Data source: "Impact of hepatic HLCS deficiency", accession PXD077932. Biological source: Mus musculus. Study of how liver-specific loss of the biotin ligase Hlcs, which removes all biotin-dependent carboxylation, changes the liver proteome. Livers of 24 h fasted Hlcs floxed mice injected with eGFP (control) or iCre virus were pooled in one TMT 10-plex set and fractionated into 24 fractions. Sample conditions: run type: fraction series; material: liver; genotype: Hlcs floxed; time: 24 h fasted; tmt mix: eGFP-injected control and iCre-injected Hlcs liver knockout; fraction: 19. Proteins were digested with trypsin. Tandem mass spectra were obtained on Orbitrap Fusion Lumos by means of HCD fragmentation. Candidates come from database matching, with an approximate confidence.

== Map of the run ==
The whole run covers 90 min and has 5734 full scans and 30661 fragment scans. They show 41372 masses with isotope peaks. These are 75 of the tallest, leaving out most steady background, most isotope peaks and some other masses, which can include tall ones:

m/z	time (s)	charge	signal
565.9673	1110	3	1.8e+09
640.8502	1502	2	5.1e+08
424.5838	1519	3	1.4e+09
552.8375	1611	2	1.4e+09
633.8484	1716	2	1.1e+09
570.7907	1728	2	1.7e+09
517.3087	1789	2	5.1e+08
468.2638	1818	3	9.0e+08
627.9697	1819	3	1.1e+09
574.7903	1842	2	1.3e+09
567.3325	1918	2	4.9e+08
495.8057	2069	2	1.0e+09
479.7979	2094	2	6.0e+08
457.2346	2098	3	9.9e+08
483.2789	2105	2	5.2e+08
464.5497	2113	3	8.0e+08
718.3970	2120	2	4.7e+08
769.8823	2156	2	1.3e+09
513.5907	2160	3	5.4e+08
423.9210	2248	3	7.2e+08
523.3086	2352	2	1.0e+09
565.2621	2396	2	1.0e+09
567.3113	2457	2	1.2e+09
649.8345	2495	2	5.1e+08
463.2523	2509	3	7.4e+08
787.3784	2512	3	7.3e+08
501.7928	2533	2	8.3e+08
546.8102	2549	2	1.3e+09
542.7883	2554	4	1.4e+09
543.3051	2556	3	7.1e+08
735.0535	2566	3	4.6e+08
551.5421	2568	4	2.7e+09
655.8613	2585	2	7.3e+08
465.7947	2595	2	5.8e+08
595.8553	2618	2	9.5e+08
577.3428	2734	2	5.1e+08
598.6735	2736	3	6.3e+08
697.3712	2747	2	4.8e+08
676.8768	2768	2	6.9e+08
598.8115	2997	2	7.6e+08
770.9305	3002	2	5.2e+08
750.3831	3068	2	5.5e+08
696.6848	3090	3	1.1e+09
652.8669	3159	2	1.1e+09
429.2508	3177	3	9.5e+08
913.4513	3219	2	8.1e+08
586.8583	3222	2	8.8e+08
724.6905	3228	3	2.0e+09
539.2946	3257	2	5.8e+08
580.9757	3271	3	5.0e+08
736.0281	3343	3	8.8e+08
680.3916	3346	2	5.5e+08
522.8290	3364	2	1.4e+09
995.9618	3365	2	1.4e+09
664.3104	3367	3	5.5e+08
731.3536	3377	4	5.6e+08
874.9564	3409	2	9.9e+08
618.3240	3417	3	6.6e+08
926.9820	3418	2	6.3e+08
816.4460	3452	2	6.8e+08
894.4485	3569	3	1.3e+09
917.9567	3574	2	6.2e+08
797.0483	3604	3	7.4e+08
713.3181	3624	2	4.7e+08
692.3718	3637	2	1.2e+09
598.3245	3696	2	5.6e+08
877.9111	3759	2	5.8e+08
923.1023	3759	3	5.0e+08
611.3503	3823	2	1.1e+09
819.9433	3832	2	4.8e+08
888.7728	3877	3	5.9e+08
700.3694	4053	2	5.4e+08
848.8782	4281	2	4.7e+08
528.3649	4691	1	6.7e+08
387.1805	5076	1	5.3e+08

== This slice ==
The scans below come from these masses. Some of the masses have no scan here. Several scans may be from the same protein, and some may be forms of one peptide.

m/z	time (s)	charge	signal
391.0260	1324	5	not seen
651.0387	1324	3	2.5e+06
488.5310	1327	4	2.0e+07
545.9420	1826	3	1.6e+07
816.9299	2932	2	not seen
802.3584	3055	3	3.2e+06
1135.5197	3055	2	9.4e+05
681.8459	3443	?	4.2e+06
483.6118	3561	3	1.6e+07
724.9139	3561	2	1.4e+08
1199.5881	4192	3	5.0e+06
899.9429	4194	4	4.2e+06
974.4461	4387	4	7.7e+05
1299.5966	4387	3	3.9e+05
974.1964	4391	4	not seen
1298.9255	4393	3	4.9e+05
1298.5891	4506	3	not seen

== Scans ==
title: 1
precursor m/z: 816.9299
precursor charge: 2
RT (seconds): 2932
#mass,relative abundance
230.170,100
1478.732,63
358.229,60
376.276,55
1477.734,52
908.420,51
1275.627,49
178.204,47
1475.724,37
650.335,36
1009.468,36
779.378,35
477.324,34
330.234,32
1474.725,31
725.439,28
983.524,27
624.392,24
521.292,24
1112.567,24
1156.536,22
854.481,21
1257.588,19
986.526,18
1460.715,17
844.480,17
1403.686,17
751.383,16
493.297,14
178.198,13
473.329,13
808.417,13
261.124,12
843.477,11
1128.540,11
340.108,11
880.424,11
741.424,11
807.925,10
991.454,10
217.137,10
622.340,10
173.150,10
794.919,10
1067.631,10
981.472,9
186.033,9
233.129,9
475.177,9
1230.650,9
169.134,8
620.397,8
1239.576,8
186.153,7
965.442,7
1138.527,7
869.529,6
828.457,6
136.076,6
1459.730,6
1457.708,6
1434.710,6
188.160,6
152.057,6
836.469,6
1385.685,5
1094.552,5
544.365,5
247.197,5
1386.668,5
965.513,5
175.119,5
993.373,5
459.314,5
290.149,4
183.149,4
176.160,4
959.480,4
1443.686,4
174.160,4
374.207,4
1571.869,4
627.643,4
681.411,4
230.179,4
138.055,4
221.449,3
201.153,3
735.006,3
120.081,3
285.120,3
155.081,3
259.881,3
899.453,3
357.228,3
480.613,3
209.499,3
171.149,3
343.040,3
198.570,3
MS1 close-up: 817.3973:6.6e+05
Annotated peaks:
* 376.28 = y1
* 477.32 = y2
* 624.39 = y3
* 725.44 = y4
* 854.48 = y5
* 983.52 = y6
* 1112.57 = y7
* 1275.63 = y8
* 358.23 = b1
* 521.29 = b2
* 650.34 = b3
* 779.38 = b4
* 908.42 = b5
* 1009.47 = b6
* 1156.54 = b7
* 1257.59 = b8
* 459.31 = y2-18
* 836.47 = y5-18
* 965.51 = y6-18
* 1094.55 = y7-18
* 991.45 = b6-18
* 1138.53 = b7-18
* 1239.58 = b8-18
* 330.23 = a1
* 493.30 = a2
* 622.34 = a3
* 751.38 = a4
* 880.42 = a5
* 981.47 = a6
* 1128.54 = a7
* 807.93 = prec-18^2
* 808.42 = prec-17^2
* 120.08 = immonium F
* 136.08 = immonium Y
* 230.17 = tag ion
Likeliest peptide: (tmt)-QYEEETFTK(tmt)
Certainty: 99%

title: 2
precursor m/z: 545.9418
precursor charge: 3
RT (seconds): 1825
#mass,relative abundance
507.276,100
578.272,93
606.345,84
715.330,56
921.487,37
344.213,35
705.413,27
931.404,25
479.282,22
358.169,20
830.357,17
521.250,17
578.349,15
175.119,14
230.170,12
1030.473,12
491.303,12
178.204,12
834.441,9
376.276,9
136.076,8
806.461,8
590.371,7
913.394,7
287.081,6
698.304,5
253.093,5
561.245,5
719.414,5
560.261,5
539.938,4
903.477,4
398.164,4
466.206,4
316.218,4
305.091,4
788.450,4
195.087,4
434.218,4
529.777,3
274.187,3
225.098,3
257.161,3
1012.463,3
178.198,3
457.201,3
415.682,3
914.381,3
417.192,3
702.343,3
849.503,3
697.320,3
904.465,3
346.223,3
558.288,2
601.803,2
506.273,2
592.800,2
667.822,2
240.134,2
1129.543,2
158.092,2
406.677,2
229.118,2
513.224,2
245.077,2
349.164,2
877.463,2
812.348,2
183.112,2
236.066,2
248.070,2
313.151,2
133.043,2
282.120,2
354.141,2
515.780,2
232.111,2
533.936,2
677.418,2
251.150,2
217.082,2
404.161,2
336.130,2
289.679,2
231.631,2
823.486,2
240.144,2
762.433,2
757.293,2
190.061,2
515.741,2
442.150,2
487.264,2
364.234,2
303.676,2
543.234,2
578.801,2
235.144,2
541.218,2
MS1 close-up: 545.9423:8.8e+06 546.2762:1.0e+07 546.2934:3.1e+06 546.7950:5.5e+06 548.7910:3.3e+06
Annotated peaks:
* 175.12 = y1
* 274.19 = y2
* 434.22 = y3
* 521.25 = y4
* 578.27 = y5
* 715.33 = y6
* 358.17 = y6^2
* 830.36 = y7
* 415.68 = y7^2
* 931.40 = y8
* 466.21 = y8^2
* 1030.47 = y9
* 515.74 = y9^2
* 1129.54 = y10
* 344.21 = b1
* 507.28 = b2
* 606.35 = b3
* 705.41 = b4
* 806.46 = b5
* 921.49 = b6
* 529.78 = b7^2
* 558.29 = b8^2
* 601.80 = b9^2
* 158.09 = y1-17
* 257.16 = y2-17
* 417.19 = y3-17
* 560.26 = y5-18
* 561.25 = y5-17
* 697.32 = y6-18
* 698.30 = y6-17
* 349.16 = y6-18^2
* 812.35 = y7-18
* 406.68 = y7-18^2
* 913.39 = y8-18
* 914.38 = y8-17
* 457.20 = y8-18^2
* 1012.46 = y9-18
* 788.45 = b5-18
* 903.48 = b6-18
* 904.47 = b6-17
* 592.80 = b9-18^2
* 316.22 = a1
* 479.28 = a2
* 578.35 = a3
* 677.42 = a4
* 539.94 = prec-18^3
* 195.09 = internal HG
* 217.08 = internal TD
* 225.10 = internal DH-28
* 248.07 = internal SC(cam)
* 253.09 = internal DH
* 282.12 = internal HGS
* 287.08 = internal GSC(cam)-18
* 305.09 = internal GSC(cam)
* 336.13 = internal TDH-18
* 354.14 = internal TDH
* 404.16 = internal GSC(cam)V
* 442.15 = internal HGSC(cam)
* 133.04 = immonium C(cam)
* 136.08 = immonium Y
* 230.17 = tag ion
Likeliest peptide: (tmt)-NYVVTDHGSC(cam)VR
Certainty: 99%

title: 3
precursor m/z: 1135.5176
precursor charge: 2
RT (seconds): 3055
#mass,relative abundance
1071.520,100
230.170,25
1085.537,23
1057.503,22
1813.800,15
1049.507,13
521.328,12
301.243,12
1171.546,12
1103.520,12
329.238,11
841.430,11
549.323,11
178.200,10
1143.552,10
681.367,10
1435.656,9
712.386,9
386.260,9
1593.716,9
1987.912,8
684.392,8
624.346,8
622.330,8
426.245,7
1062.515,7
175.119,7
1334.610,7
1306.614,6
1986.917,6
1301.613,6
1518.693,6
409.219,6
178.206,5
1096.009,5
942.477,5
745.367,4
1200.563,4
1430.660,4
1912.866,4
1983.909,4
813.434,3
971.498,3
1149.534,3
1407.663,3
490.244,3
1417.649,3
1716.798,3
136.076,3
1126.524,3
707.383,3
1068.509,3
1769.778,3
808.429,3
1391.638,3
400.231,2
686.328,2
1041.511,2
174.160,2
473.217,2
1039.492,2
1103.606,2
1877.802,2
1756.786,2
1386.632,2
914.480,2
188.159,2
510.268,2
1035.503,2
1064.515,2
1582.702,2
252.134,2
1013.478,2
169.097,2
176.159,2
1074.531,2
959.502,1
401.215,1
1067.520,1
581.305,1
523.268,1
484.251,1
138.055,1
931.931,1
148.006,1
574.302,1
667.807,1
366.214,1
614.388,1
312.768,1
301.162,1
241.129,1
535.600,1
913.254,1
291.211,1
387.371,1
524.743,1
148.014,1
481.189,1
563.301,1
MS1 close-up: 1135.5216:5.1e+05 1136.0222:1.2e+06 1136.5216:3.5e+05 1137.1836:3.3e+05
Annotated peaks:
* 175.12 = y1
* 490.24 = y4
* 329.24 = b1
* 386.26 = b2
* 549.32 = b3
* 712.39 = b4
* 841.43 = b5
* 942.48 = b6
* 1057.50 = b7
* 1171.55 = b8
* 1334.61 = b9
* 1435.66 = b10
* 1582.70 = b11
* 426.25 = y4-64
* 473.22 = y4-17
* 624.35 = y6-64
* 1149.53 = y10-64
* 1877.80 = y16-64
* 1039.49 = b7-18
* 1417.65 = b10-18
* 1518.69 = b11-64
* 1716.80 = b13-64
* 301.24 = a1
* 521.33 = a3
* 684.39 = a4
* 813.43 = a5
* 914.48 = a6
* 1143.55 = a8
* 1306.61 = a9
* 1407.66 = a10
* 1103.52 = prec-64^2
* 136.08 = immonium Y
* 230.17 = tag ion
Likeliest peptide: (tmt)-VGYYETDNYTM(ox)PTPAM(ox)R
Certainty: 99%

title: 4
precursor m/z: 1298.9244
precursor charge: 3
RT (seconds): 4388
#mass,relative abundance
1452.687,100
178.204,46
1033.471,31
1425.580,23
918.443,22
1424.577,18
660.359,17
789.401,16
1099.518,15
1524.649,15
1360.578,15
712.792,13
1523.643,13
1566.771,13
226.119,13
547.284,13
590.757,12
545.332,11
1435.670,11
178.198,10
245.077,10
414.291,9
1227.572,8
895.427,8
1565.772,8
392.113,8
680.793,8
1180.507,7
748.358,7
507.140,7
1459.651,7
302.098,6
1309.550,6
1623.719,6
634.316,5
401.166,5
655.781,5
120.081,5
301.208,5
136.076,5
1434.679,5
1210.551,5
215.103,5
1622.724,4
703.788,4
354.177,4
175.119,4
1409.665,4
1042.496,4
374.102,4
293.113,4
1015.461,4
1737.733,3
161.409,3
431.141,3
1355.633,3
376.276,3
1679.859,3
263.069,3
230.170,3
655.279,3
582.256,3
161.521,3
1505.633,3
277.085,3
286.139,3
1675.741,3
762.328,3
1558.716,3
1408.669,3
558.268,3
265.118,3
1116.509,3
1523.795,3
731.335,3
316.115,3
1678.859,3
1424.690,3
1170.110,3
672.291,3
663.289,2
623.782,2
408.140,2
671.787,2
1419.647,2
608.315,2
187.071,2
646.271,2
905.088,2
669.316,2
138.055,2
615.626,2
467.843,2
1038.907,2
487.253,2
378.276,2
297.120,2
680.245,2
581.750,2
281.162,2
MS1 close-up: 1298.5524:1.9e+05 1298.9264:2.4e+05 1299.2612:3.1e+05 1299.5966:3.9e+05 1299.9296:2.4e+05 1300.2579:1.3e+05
Annotated peaks:
* 175.12 = y1
* 547.28 = y5
* 634.32 = y6
* 748.36 = y7
* 895.43 = y8
* 1042.50 = y9
* 1099.52 = y10
* 1227.57 = y11
* 1355.63 = y12
* 1452.69 = y13
* 1565.77 = y14
* 1678.86 = y15
* 301.21 = b1
* 414.29 = b2
* 545.33 = b3
* 660.36 = b4
* 789.40 = b5
* 918.44 = b6
* 1033.47 = b7
* 1180.51 = b8
* 1309.55 = b9
* 1424.58 = b10
* 1523.64 = b11
* 1622.72 = b12
* 1737.73 = b13
* 731.34 = y7-17
* 1210.55 = y11-17
* 669.32 = y12-18^2
* 1434.68 = y13-18
* 1435.67 = y13-17
* 1015.46 = b7-18
* 1116.51 = b8-64
* 1360.58 = b10-64
* 1459.65 = b11-64
* 1505.63 = b11-18
* 1558.72 = b12-64
* 187.07 = internal DA
* 215.10 = internal DV
* 226.12 = internal PQ
* 245.08 = internal DE
* 263.07 = internal DM(ox)
* 265.12 = internal EY-28
* 277.09 = internal M(ox)E
* 286.14 = internal VDA
* 293.11 = internal EY
* 302.10 = internal DAD
* 316.12 = internal ADE
* 354.18 = internal PQQ
* 374.10 = internal EDM(ox)-18
* 392.11 = internal EDM(ox)
* 401.17 = internal VDAD
* 408.14 = internal DEY
* 431.14 = internal DADE
* 507.14 = internal DM(ox)ED
* 558.27 = internal PQQGF
* 120.08 = immonium F
* 136.08 = immonium Y
* 230.17 = tag ion
* 1425.58 = b10+i
* 1524.65 = b11+i
* 1566.77 = y14+i
* 1623.72 = b12+i
* 1679.86 = y15+i
Likeliest peptide: (tmt)-ALMDEEDM(ox)EDVVDADEYLIPQQGFFNSPSTSR with an M+1 precursor
Certainty: 99%

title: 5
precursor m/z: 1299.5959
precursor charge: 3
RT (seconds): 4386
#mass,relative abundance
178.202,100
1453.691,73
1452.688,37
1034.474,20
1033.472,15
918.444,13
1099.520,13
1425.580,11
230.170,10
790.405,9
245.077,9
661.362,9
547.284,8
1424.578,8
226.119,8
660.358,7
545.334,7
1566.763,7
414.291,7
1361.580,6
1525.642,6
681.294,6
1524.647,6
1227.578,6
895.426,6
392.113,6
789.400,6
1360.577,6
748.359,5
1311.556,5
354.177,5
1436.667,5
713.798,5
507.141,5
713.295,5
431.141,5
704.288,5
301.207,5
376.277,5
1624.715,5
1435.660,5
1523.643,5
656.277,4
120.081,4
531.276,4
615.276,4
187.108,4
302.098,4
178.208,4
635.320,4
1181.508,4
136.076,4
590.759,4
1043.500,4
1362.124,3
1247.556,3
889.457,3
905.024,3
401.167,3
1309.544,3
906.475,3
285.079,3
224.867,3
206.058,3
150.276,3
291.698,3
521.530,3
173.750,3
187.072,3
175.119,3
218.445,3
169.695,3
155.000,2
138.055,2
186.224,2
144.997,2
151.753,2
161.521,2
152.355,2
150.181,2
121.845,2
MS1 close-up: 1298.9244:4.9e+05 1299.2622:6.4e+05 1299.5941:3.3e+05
Annotated peaks:
* 175.12 = y1
* 547.28 = y5
* 748.36 = y7
* 895.43 = y8
* 1099.52 = y10
* 1227.58 = y11
* 1452.69 = y13
* 1043.50 = y18^2
* 301.21 = b1
* 414.29 = b2
* 545.33 = b3
* 660.36 = b4
* 789.40 = b5
* 918.44 = b6
* 1033.47 = b7
* 1309.54 = b9
* 1424.58 = b10
* 1523.64 = b11
* 1435.66 = y13-17
* 1360.58 = b10-64
* 302.10 = internal DAD
* 354.18 = internal PQQ
* 392.11 = internal EDM(ox)
* 401.17 = internal VDAD
* 431.14 = internal DADE
* 507.14 = internal DM(ox)ED
* 120.08 = immonium F
* 136.08 = immonium Y
* 230.17 = tag ion
* 661.36 = b4+i
* 790.41 = b5+i
* 1034.47 = b7+i
* 1361.58 = b10-64+i
* 1425.58 = b10+i
* 1436.67 = y13-17+i
* 1453.69 = y13+i
* 1524.65 = b11+i
* 1525.64 = b11+2i
Likeliest peptide: (tmt)-ALMDEEDM(ox)EDVVDADEYLIPQQGFFNSPSTSR with an M+3 precursor
Certainty: 99%

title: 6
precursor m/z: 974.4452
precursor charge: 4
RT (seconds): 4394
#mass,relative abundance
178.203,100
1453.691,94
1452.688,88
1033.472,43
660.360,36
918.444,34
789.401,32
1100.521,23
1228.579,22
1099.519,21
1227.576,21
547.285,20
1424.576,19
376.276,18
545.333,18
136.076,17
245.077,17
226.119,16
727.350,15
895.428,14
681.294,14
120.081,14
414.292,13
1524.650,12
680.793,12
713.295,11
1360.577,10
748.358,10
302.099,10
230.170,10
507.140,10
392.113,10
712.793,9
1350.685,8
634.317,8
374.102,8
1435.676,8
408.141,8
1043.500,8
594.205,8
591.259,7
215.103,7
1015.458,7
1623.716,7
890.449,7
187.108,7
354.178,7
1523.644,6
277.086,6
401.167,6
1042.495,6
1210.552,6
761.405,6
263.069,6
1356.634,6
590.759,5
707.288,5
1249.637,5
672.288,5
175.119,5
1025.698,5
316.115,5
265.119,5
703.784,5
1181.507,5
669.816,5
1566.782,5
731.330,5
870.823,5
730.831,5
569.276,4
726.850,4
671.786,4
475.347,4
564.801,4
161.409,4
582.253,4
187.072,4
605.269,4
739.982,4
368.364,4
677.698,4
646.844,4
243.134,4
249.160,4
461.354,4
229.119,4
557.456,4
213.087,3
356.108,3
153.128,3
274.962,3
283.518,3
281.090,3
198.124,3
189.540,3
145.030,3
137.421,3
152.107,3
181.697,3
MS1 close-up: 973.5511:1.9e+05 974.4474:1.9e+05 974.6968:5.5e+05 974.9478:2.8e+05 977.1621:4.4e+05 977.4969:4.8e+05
Annotated peaks:
* 175.12 = y1
* 547.29 = y5
* 634.32 = y6
* 748.36 = y7
* 895.43 = y8
* 1042.50 = y9
* 1099.52 = y10
* 1227.58 = y11
* 1452.69 = y13
* 726.85 = y13^2
* 1043.50 = y18^2
* 414.29 = b2
* 545.33 = b3
* 660.36 = b4
* 789.40 = b5
* 918.44 = b6
* 1033.47 = b7
* 1424.58 = b10
* 1523.64 = b11
* 731.33 = y7-17
* 1210.55 = y11-17
* 1015.46 = b7-18
* 1360.58 = b10-64
* 761.41 = a5
* 890.45 = a6
* 187.07 = internal DA
* 187.11 = internal DV-28
* 198.12 = internal PQ-28
* 215.10 = internal DV
* 226.12 = internal PQ
* 245.08 = internal DE
* 263.07 = internal DM(ox)
* 277.09 = internal M(ox)E
* 302.10 = internal DAD
* 316.12 = internal ADE
* 354.18 = internal PQQ
* 374.10 = internal EDM(ox)-18
* 392.11 = internal EDM(ox)
* 401.17 = internal VDAD
* 408.14 = internal DEY
* 507.14 = internal DM(ox)ED
* 120.08 = immonium F
* 136.08 = immonium Y
* 230.17 = tag ion
* 727.35 = y13^2+i
* 1100.52 = y10+i
* 1228.58 = y11+i
* 1453.69 = y13+i
* 1524.65 = b11+i
Likeliest peptide: (tmt)-ALMDEEDM(ox)EDVVDADEYLIPQQGFFNSPSTSR with an M+1 precursor
Certainty: 99%

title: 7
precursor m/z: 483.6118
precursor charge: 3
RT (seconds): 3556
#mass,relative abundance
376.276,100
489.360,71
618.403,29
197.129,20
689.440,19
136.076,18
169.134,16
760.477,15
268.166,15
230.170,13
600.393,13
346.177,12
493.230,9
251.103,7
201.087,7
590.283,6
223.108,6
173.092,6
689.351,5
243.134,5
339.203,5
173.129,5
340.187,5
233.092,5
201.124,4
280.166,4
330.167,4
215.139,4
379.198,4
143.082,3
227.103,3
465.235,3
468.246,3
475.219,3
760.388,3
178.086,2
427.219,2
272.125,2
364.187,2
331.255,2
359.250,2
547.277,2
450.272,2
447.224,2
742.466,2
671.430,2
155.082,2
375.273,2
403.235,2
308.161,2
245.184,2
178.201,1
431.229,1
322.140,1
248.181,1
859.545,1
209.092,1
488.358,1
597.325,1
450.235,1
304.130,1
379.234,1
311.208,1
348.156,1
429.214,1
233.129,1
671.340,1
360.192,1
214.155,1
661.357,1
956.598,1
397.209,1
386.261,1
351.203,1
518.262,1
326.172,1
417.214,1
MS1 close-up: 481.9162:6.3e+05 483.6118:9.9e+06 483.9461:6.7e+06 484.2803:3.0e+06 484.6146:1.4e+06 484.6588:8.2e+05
Annotated peaks:
* 376.28 = y1
* 489.36 = y2
* 245.18 = y2^2
* 618.40 = y3
* 689.44 = y4
* 760.48 = y5
* 859.55 = y6
* 956.60 = y7
* 251.10 = b2
* 364.19 = b3
* 493.23 = b4
* 590.28 = b5
* 689.35 = b6
* 760.39 = b7
* 359.25 = y1-17
* 600.39 = y3-18
* 671.43 = y4-18
* 742.47 = y5-18
* 233.09 = b2-18
* 346.18 = b3-18
* 475.22 = b4-18
* 671.34 = b6-18
* 223.11 = a2
* 465.24 = a4
* 661.36 = a6
* 143.08 = internal AA
* 169.13 = internal PV-28
* 173.09 = internal AE-28
* 173.13 = internal SL-28
* 197.13 = internal PV
* 201.09 = internal AE
* 201.12 = internal SL
* 209.09 = internal EP-18
* 215.14 = internal LE-28
* 227.10 = internal EP
* 243.13 = internal LE
* 268.17 = internal PVA
* 272.13 = internal AAE
* 308.16 = internal EPV-18
* 326.17 = internal EPV
* 330.17 = internal SLE
* 339.20 = internal PVAA
* 340.19 = internal LEP
* 397.21 = internal EPVA
* 427.22 = internal SLEP
* 468.25 = internal PVAAE
* 136.08 = immonium Y
* 230.17 = tag ion
Likeliest peptide: YSLEPVAAELK(tmt)
Certainty: 99%

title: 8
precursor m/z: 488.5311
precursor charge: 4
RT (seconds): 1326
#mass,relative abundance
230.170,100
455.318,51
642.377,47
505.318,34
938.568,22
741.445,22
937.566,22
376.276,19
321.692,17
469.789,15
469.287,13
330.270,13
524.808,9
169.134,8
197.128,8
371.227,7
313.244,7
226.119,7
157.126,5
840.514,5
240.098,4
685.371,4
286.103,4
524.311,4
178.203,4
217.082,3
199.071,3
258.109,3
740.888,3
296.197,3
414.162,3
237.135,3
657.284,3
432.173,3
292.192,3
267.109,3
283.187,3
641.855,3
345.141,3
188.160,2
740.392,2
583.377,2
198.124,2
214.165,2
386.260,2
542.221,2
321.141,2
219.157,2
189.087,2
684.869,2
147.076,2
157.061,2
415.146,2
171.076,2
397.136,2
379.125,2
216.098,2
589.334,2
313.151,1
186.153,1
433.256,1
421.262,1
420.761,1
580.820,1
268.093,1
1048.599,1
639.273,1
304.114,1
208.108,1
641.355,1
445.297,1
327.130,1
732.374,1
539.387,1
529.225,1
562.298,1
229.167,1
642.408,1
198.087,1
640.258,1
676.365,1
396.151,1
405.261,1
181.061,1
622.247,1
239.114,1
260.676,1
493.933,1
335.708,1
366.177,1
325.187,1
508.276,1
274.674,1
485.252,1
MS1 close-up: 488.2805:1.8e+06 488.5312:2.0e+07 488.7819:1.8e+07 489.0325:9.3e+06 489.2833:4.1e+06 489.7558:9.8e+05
Annotated peaks:
* 376.28 = y1
* 505.32 = y2
* 642.38 = y3
* 321.69 = y3^2
* 741.45 = y4
* 371.23 = y4^2
* 840.51 = y5
* 420.76 = y5^2
* 937.57 = y6
* 469.29 = y6^2
* 641.36 = y9^2
* 684.87 = y10^2
* 455.32 = b2
* 583.38 = b3
* 292.19 = b3^2
* 335.71 = b4^2
* 1048.60 = y7-17
* 524.31 = y7-18^2
* 524.81 = y7-17^2
* 740.39 = y11-17^2
* 219.16 = b2-18^2
* 283.19 = b3-18^2
* 330.27 = a1
* 169.13 = internal PV-28
* 189.09 = internal SE-28
* 197.13 = internal PV
* 198.09 = internal QS-18
* 198.12 = internal PQ-28
* 199.07 = internal SE-18
* 216.10 = internal QS
* 217.08 = internal SE
* 226.12 = internal PQ
* 237.14 = internal VH
* 239.11 = internal HE-28
* 240.10 = internal EQ-18
* 258.11 = internal EQ
* 267.11 = internal HE
* 286.10 = internal SSE-18
* 296.20 = internal PVV
* 304.11 = internal SSE
* 313.15 = internal PQS
* 325.19 = internal QPV
* 327.13 = internal SEQ-18
* 345.14 = internal SEQ
* 366.18 = internal VHE
* 432.17 = internal QSSE
* 433.26 = internal PVVH
* 529.23 = internal PQSSE
* 562.30 = internal PVVHE
* 657.28 = internal PQSSEQ
* 230.17 = tag ion
* 421.26 = y5^2+i
* 469.79 = y6^2+i
* 740.89 = y11-17^2+i
* 938.57 = y6+i
Likeliest peptide: K(tmt)PQSSEQPVVHEK(tmt)
Certainty: 95%

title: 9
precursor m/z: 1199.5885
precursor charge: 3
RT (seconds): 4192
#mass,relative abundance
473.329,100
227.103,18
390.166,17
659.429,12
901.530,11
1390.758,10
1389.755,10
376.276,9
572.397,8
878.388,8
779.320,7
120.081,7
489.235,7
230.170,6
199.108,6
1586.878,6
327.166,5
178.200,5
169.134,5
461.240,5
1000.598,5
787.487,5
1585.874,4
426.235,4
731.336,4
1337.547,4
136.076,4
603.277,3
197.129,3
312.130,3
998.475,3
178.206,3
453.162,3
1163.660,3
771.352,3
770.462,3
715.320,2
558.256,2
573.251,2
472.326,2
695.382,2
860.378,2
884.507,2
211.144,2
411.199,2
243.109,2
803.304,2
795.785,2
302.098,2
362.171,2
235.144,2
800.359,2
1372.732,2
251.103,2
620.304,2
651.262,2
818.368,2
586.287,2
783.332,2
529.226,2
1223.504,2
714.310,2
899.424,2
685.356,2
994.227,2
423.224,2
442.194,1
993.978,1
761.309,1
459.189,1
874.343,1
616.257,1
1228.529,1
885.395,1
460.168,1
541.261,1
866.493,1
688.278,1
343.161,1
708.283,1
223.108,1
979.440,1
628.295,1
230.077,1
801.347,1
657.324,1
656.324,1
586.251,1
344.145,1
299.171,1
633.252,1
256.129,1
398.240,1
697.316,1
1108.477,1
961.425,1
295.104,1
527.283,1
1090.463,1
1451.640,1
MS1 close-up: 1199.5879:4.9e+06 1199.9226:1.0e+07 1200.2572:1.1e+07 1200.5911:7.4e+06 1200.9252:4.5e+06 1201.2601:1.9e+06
Annotated peaks:
* 376.28 = y1
* 473.33 = y2
* 572.40 = y3
* 659.43 = y4
* 787.49 = y5
* 901.53 = y6
* 1000.60 = y7
* 1163.66 = y8
* 1389.76 = y10
* 695.38 = y10^2
* 1585.87 = y12
* 251.10 = b2
* 453.16 = b4
* 651.26 = b6
* 708.28 = b7
* 779.32 = b8
* 878.39 = b9
* 979.44 = b10
* 1108.48 = b11
* 1223.50 = b12
* 1337.55 = b13
* 770.46 = y5-17
* 884.51 = y6-17
* 1372.73 = y10-17
* 633.25 = b6-18
* 761.31 = b8-18
* 860.38 = b9-18
* 961.43 = b10-18
* 1090.46 = b11-18
* 223.11 = a2
* 169.13 = internal PV-28
* 197.13 = internal PV
* 199.11 = internal PT
* 211.14 = internal LP
* 227.10 = internal PE
* 230.08 = internal DN
* 243.11 = internal NQ
* 256.13 = internal PTG
* 302.10 = internal DDA
* 327.17 = internal PTGA
* 343.16 = internal DNI
* 344.15 = internal IDD
* 390.17 = internal PEY
* 423.22 = internal PVPE
* 426.24 = internal PTGAV
* 460.17 = internal TEDN
* 489.24 = internal VPEY
* 527.28 = internal PTGAVT
* 586.29 = internal PVPEY
* 603.28 = internal PEYVN
* 685.36 = internal PVPEYV
* 731.34 = internal PEYVNQ
* 120.08 = immonium F
* 136.08 = immonium Y
* 230.17 = tag ion
* 1390.76 = y10+i
* 1586.88 = y12+i
Likeliest peptide: YSSDPTGAVTEDNIDDAFLPVPEYVNQSVPK(tmt)
Certainty: 99%

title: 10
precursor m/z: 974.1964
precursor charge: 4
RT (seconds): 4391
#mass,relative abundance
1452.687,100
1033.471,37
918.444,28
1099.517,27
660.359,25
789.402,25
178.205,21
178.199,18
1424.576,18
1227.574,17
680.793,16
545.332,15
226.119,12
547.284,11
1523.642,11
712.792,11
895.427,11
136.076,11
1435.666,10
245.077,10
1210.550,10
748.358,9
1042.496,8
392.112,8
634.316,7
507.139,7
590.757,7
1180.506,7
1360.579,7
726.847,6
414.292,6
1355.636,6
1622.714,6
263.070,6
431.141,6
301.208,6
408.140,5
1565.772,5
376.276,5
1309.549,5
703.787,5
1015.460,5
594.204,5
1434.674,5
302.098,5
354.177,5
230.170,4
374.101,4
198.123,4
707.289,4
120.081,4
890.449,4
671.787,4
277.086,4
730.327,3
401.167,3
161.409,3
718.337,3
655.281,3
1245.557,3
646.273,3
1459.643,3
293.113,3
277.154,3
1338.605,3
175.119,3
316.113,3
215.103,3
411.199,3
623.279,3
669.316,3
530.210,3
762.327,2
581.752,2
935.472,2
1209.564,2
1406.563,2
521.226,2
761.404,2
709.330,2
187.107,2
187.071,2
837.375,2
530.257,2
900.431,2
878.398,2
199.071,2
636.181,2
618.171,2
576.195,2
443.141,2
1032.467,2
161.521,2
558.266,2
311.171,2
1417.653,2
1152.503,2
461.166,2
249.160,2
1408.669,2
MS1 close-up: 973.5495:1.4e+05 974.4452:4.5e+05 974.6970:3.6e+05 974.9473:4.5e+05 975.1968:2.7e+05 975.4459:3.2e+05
Annotated peaks:
* 175.12 = y1
* 547.28 = y5
* 634.32 = y6
* 748.36 = y7
* 895.43 = y8
* 1042.50 = y9
* 1099.52 = y10
* 1227.57 = y11
* 1355.64 = y12
* 1452.69 = y13
* 726.85 = y13^2
* 1565.77 = y14
* 301.21 = b1
* 414.29 = b2
* 545.33 = b3
* 660.36 = b4
* 789.40 = b5
* 918.44 = b6
* 1033.47 = b7
* 1180.51 = b8
* 1309.55 = b9
* 1424.58 = b10
* 1523.64 = b11
* 1622.71 = b12
* 530.26 = y5-17
* 878.40 = y8-17
* 1209.56 = y11-18
* 1210.55 = y11-17
* 1338.61 = y12-17
* 669.32 = y12-18^2
* 1434.67 = y13-18
* 1435.67 = y13-17
* 718.34 = y13-17^2
* 900.43 = b6-18
* 1015.46 = b7-18
* 1245.56 = b9-64
* 1360.58 = b10-64
* 1406.56 = b10-18
* 1459.64 = b11-64
* 761.40 = a5
* 890.45 = a6
* 187.07 = internal DA
* 187.11 = internal DV-28
* 198.12 = internal PQ-28
* 215.10 = internal DV
* 226.12 = internal PQ
* 245.08 = internal DE
* 249.16 = internal YL-28
* 263.07 = internal DM(ox)
* 277.09 = internal M(ox)E
* 277.15 = internal YL
* 293.11 = internal EY
* 302.10 = internal DAD
* 316.11 = internal ADE
* 354.18 = internal PQQ
* 374.10 = internal EDM(ox)-18
* 392.11 = internal EDM(ox)
* 401.17 = internal VDAD
* 408.14 = internal DEY
* 411.20 = internal PQQG
* 431.14 = internal DADE
* 507.14 = internal DM(ox)ED
* 521.23 = internal DEYL
* 558.27 = internal PQQGF
* 120.08 = immonium F
* 136.08 = immonium Y
* 230.17 = tag ion
Likeliest peptide: (tmt)-ALMDEEDM(ox)EDVVDADEYLIPQQGFFNSPSTSR
Certainty: 99%

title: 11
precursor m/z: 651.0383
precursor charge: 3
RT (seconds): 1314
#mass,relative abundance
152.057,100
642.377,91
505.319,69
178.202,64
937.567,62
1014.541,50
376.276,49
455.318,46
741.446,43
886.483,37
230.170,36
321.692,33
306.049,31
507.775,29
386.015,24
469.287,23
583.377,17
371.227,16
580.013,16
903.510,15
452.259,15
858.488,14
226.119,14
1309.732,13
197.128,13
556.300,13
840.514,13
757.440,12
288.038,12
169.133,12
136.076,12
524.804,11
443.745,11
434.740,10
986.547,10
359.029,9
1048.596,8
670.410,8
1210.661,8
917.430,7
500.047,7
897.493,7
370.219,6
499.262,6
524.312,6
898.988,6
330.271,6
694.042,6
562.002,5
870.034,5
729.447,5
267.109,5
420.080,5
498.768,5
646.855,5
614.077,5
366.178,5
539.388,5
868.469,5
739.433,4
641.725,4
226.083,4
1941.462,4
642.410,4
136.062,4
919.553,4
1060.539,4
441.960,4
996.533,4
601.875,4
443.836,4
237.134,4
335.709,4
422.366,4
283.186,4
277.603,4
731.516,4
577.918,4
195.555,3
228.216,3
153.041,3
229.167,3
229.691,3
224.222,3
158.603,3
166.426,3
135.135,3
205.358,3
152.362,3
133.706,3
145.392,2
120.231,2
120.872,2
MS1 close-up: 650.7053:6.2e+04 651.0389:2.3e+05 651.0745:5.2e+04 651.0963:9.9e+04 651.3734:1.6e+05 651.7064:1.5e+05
Same neutral mass as scan 8, in a different charge state and at about the same time. Recurring here: that scan's y2, y3, y3^2, y4, y4^2, y5, y6 and y6^2.
Annotated peaks:
* 376.28 = y1
* 505.32 = y2
* 642.38 = y3
* 321.69 = y3^2
* 741.45 = y4
* 371.23 = y4^2
* 840.51 = y5
* 937.57 = y6
* 469.29 = y6^2
* 455.32 = b2
* 583.38 = b3
* 670.41 = b4
* 335.71 = b4^2
* 757.44 = b5
* 886.48 = b6
* 443.75 = b6^2
* 1014.54 = b7
* 507.78 = b7^2
* 556.30 = b8^2
* 1210.66 = b9
* 1309.73 = b10
* 919.55 = y6-18
* 1048.60 = y7-17
* 524.31 = y7-18^2
* 524.80 = y7-17^2
* 283.19 = b3-18^2
* 739.43 = b5-18
* 370.22 = b5-18^2
* 868.47 = b6-18
* 434.74 = b6-18^2
* 996.53 = b7-18
* 498.77 = b7-18^2
* 499.26 = b7-17^2
* 646.86 = b10-17^2
* 330.27 = a1
* 642.41 = a4
* 729.45 = a5
* 858.49 = a6
* 986.55 = a7
* 169.13 = internal PV-28
* 197.13 = internal PV
* 226.12 = internal PQ
* 237.13 = internal VH
* 267.11 = internal HE
* 366.18 = internal VHE
* 230.17 = tag ion
Likeliest peptide: K(tmt)PQSSEQPVVHEK(tmt)
Certainty: 90%
Other possibilities: (tmt)-KPQSSEQPVVHEK(tmt) (confidence 10%)
These differ only in where the modification sits.

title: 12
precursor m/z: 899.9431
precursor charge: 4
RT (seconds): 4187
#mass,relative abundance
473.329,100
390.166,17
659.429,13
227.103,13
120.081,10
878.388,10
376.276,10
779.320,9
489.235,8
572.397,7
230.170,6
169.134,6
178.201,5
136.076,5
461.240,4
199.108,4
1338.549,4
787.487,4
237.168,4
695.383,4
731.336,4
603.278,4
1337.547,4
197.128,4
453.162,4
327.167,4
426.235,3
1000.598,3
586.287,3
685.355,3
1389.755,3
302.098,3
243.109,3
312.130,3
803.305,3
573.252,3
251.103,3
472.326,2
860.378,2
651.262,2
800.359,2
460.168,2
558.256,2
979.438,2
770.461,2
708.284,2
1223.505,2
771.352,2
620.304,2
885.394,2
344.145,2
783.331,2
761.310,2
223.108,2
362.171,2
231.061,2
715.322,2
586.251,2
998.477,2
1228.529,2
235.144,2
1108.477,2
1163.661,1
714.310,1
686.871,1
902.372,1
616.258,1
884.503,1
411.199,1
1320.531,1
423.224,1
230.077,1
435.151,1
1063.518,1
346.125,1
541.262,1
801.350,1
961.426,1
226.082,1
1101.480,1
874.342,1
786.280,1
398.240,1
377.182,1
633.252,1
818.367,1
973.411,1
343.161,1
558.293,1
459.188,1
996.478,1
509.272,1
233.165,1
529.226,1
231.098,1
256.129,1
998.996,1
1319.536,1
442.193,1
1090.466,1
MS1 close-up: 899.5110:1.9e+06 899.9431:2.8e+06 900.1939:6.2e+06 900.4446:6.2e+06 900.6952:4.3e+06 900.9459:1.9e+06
Same neutral mass as scan 9, at another charge and at about the same time. The peaks in common include that scan's y2, y3, y4, y5, y7, y8, y10 and y10^2.
Annotated peaks:
* 376.28 = y1
* 473.33 = y2
* 237.17 = y2^2
* 572.40 = y3
* 659.43 = y4
* 787.49 = y5
* 1000.60 = y7
* 1163.66 = y8
* 1389.76 = y10
* 695.38 = y10^2
* 251.10 = b2
* 453.16 = b4
* 651.26 = b6
* 708.28 = b7
* 779.32 = b8
* 878.39 = b9
* 979.44 = b10
* 1108.48 = b11
* 1223.51 = b12
* 1337.55 = b13
* 770.46 = y5-17
* 884.50 = y6-17
* 686.87 = y10-17^2
* 435.15 = b4-18
* 633.25 = b6-18
* 761.31 = b8-18
* 860.38 = b9-18
* 961.43 = b10-18
* 1090.47 = b11-18
* 1319.54 = b13-18
* 1320.53 = b13-17
* 223.11 = a2
* 169.13 = internal PV-28
* 197.13 = internal PV
* 199.11 = internal PT
* 227.10 = internal PE
* 230.08 = internal DN
* 231.06 = internal DD
* 231.10 = internal TE
* 243.11 = internal NQ
* 256.13 = internal PTG
* 302.10 = internal DDA
* 327.17 = internal PTGA
* 343.16 = internal DNI
* 344.15 = internal IDD
* 346.13 = internal TED
* 377.18 = internal YVN
* 390.17 = internal PEY
* 423.22 = internal PVPE
* 426.24 = internal PTGAV
* 460.17 = internal TEDN
* 489.24 = internal VPEY
* 586.29 = internal PVPEY
* 603.28 = internal PEYVN
* 685.36 = internal PVPEYV
* 731.34 = internal PEYVNQ
* 120.08 = immonium F
* 136.08 = immonium Y
* 230.17 = tag ion
* 1338.55 = b13+i
Likeliest peptide: YSSDPTGAVTEDNIDDAFLPVPEYVNQSVPK(tmt)
Certainty: 99%

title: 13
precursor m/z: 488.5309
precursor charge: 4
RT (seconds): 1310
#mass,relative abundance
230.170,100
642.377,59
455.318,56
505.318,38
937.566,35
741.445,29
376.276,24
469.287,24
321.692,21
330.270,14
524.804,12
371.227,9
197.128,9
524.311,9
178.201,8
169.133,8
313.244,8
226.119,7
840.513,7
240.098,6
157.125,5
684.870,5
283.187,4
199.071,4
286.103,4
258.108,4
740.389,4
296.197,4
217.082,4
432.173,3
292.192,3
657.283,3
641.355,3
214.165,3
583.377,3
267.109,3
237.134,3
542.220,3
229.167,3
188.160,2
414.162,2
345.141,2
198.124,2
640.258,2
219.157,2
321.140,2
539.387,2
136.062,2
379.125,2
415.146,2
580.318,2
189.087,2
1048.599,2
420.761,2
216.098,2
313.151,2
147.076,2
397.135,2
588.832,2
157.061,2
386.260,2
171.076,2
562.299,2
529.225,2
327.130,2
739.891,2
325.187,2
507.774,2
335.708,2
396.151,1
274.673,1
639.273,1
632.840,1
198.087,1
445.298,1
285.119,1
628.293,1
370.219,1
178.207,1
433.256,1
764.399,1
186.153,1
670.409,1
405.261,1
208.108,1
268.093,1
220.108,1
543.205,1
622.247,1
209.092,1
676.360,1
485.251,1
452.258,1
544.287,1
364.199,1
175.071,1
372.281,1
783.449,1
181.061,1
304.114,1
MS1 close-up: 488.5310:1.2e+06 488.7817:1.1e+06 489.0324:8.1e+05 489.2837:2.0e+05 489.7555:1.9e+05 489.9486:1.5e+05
Same precursor as scan 8 and at about the same time. Recurring here: scan 8's y4, y4^2, y5, y5^2, y6, y6^2, y9^2 and y10^2.
Annotated peaks:
* 376.28 = y1
* 505.32 = y2
* 642.38 = y3
* 321.69 = y3^2
* 741.45 = y4
* 371.23 = y4^2
* 840.51 = y5
* 420.76 = y5^2
* 937.57 = y6
* 469.29 = y6^2
* 641.36 = y9^2
* 684.87 = y10^2
* 455.32 = b2
* 583.38 = b3
* 292.19 = b3^2
* 670.41 = b4
* 335.71 = b4^2
* 507.77 = b7^2
* 1048.60 = y7-17
* 524.31 = y7-18^2
* 524.80 = y7-17^2
* 588.83 = y8-18^2
* 632.84 = y9-17^2
* 676.36 = y10-17^2
* 739.89 = y11-18^2
* 740.39 = y11-17^2
* 219.16 = b2-18^2
* 283.19 = b3-18^2
* 370.22 = b5-18^2
* 330.27 = a1
* 147.08 = internal SS-28
* 157.06 = internal SS-18
* 169.13 = internal PV-28
* 175.07 = internal SS
* 189.09 = internal SE-28
* 197.13 = internal PV
* 198.09 = internal QS-18
* 198.12 = internal PQ-28
* 199.07 = internal SE-18
* 216.10 = internal QS
* 217.08 = internal SE
* 226.12 = internal PQ
* 237.13 = internal VH
* 240.10 = internal EQ-18
* 258.11 = internal EQ
* 267.11 = internal HE
* 286.10 = internal SSE-18
* 296.20 = internal PVV
* 304.11 = internal SSE
* 313.15 = internal PQS
* 325.19 = internal QPV
* 327.13 = internal SEQ-18
* 345.14 = internal SEQ
* 432.17 = internal QSSE
* 433.26 = internal PVVH
* 529.23 = internal PQSSE
* 562.30 = internal PVVHE
* 657.28 = internal PQSSEQ
* 230.17 = tag ion
Likeliest peptide: K(tmt)PQSSEQPVVHEK(tmt)
Certainty: 95%

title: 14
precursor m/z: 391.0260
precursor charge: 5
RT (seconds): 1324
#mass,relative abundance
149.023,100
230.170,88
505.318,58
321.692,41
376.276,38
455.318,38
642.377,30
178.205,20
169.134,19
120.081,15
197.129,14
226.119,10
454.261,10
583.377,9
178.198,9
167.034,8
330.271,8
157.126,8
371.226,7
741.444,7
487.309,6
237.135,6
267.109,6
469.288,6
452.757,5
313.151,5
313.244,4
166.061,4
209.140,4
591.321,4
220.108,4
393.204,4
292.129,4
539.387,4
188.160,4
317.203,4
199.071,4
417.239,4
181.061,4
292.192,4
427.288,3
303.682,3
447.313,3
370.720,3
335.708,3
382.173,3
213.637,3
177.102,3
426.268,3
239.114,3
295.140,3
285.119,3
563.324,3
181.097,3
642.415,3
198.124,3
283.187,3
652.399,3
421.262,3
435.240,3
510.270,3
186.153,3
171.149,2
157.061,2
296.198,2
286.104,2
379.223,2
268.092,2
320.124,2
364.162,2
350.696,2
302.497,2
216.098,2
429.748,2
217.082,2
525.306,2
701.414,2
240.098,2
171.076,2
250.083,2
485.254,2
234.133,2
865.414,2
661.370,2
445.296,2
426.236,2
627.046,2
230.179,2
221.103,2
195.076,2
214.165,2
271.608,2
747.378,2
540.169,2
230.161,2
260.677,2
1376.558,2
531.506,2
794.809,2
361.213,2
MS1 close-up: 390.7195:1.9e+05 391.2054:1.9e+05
Same neutral mass as scan 11, at another charge and at about the same time. The peaks in common include that scan's b4^2, y1, y2, y3, y3^2, y4, y4^2 and y6^2.
Annotated peaks:
* 376.28 = y1
* 505.32 = y2
* 642.38 = y3
* 321.69 = y3^2
* 741.44 = y4
* 371.23 = y4^2
* 469.29 = y6^2
* 455.32 = b2
* 583.38 = b3
* 292.19 = b3^2
* 335.71 = b4^2
* 379.22 = b5^2
* 487.31 = y2-18
* 283.19 = b3-18^2
* 652.40 = b4-18
* 330.27 = a1
* 295.14 = internal PQS-18
* 296.20 = internal PVV
* 313.15 = internal PQS
* 230.17 = tag ion
Likeliest peptide: K(tmt)PQSSEQPVVHEK(tmt)
Certainty: 98%

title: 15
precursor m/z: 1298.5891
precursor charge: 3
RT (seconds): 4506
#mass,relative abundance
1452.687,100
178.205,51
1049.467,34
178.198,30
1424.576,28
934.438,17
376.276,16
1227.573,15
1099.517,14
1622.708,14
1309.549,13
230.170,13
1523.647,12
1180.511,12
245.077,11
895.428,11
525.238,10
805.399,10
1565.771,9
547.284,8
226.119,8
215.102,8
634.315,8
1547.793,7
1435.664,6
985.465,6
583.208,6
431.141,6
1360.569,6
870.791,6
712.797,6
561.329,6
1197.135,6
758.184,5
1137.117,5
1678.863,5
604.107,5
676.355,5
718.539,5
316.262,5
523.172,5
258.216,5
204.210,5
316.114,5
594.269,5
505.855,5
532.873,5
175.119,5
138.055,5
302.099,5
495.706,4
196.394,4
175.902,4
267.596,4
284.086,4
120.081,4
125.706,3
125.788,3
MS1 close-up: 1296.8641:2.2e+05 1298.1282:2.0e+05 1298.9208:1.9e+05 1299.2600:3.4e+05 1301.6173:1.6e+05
Same neutral mass as scan 10, in a different charge state, but 2 min later. A modification may sit on another residue here, which would move the fragments between the two sites. Shared peaks include scan 10's y1, y5, y6, y8, y10, y11, y13 and y14.
Annotated peaks:
* 175.12 = y1
* 547.28 = y5
* 634.32 = y6
* 895.43 = y8
* 1099.52 = y10
* 1227.57 = y11
* 1452.69 = y13
* 1565.77 = y14
* 1678.86 = y15
* 561.33 = b3
* 676.36 = b4
* 805.40 = b5
* 934.44 = b6
* 1049.47 = b7
* 1180.51 = b8
* 1309.55 = b9
* 1424.58 = b10
* 1523.65 = b11
* 1622.71 = b12
* 1435.66 = y13-17
* 985.47 = b7-64
* 215.10 = internal DV
* 226.12 = internal PQ
* 245.08 = internal DE
* 302.10 = internal DAD
* 316.11 = internal ADE
* 431.14 = internal DADE
* 120.08 = immonium F
* 230.17 = tag ion
Likeliest peptide: (tmt)-ALM(ox)DEEDMEDVVDADEYLIPQQGFFNSPSTSR
Certainty: 99%

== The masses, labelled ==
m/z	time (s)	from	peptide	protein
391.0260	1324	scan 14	K(tmt)PQSSEQPVVHEK(tmt)	Cast
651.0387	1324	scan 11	K(tmt)PQSSEQPVVHEK(tmt) (site uncertain)	Cast
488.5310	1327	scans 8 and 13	K(tmt)PQSSEQPVVHEK(tmt)	Cast
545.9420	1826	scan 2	(tmt)-NYVVTDHGSC(cam)VR	Egfr
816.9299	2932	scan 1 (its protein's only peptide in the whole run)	(tmt)-QYEEETFTK(tmt)	F5 (rests on one peptide)
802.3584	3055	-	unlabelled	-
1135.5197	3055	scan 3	(tmt)-VGYYETDNYTM(ox)PTPAM(ox)R	Faah
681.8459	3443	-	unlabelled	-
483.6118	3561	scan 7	YSLEPVAAELK(tmt)	Pgk1
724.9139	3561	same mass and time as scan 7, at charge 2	YSLEPVAAELK(tmt)	Pgk1
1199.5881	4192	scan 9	YSSDPTGAVTEDNIDDAFLPVPEYVNQSVPK(tmt)	Egfr
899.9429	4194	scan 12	YSSDPTGAVTEDNIDDAFLPVPEYVNQSVPK(tmt)	Egfr
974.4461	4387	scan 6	(tmt)-ALMDEEDM(ox)EDVVDADEYLIPQQGFFNSPSTSR with an M+1 precursor	Egfr
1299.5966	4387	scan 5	(tmt)-ALMDEEDM(ox)EDVVDADEYLIPQQGFFNSPSTSR with an M+3 precursor	Egfr
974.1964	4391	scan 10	(tmt)-ALMDEEDM(ox)EDVVDADEYLIPQQGFFNSPSTSR	Egfr
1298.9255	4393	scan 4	(tmt)-ALMDEEDM(ox)EDVVDADEYLIPQQGFFNSPSTSR with an M+1 precursor	Egfr
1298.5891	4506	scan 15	(tmt)-ALM(ox)DEEDMEDVVDADEYLIPQQGFFNSPSTSR	Egfr

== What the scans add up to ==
- Scans 2, 4, 5, 6, 9, 10, 12 and 15: 3 peptides of Epidermal growth factor receptor (Egfr, Q01279). These scans cover residues 298-309, 1002-1033 and 1069-1099 of its 1210 residues.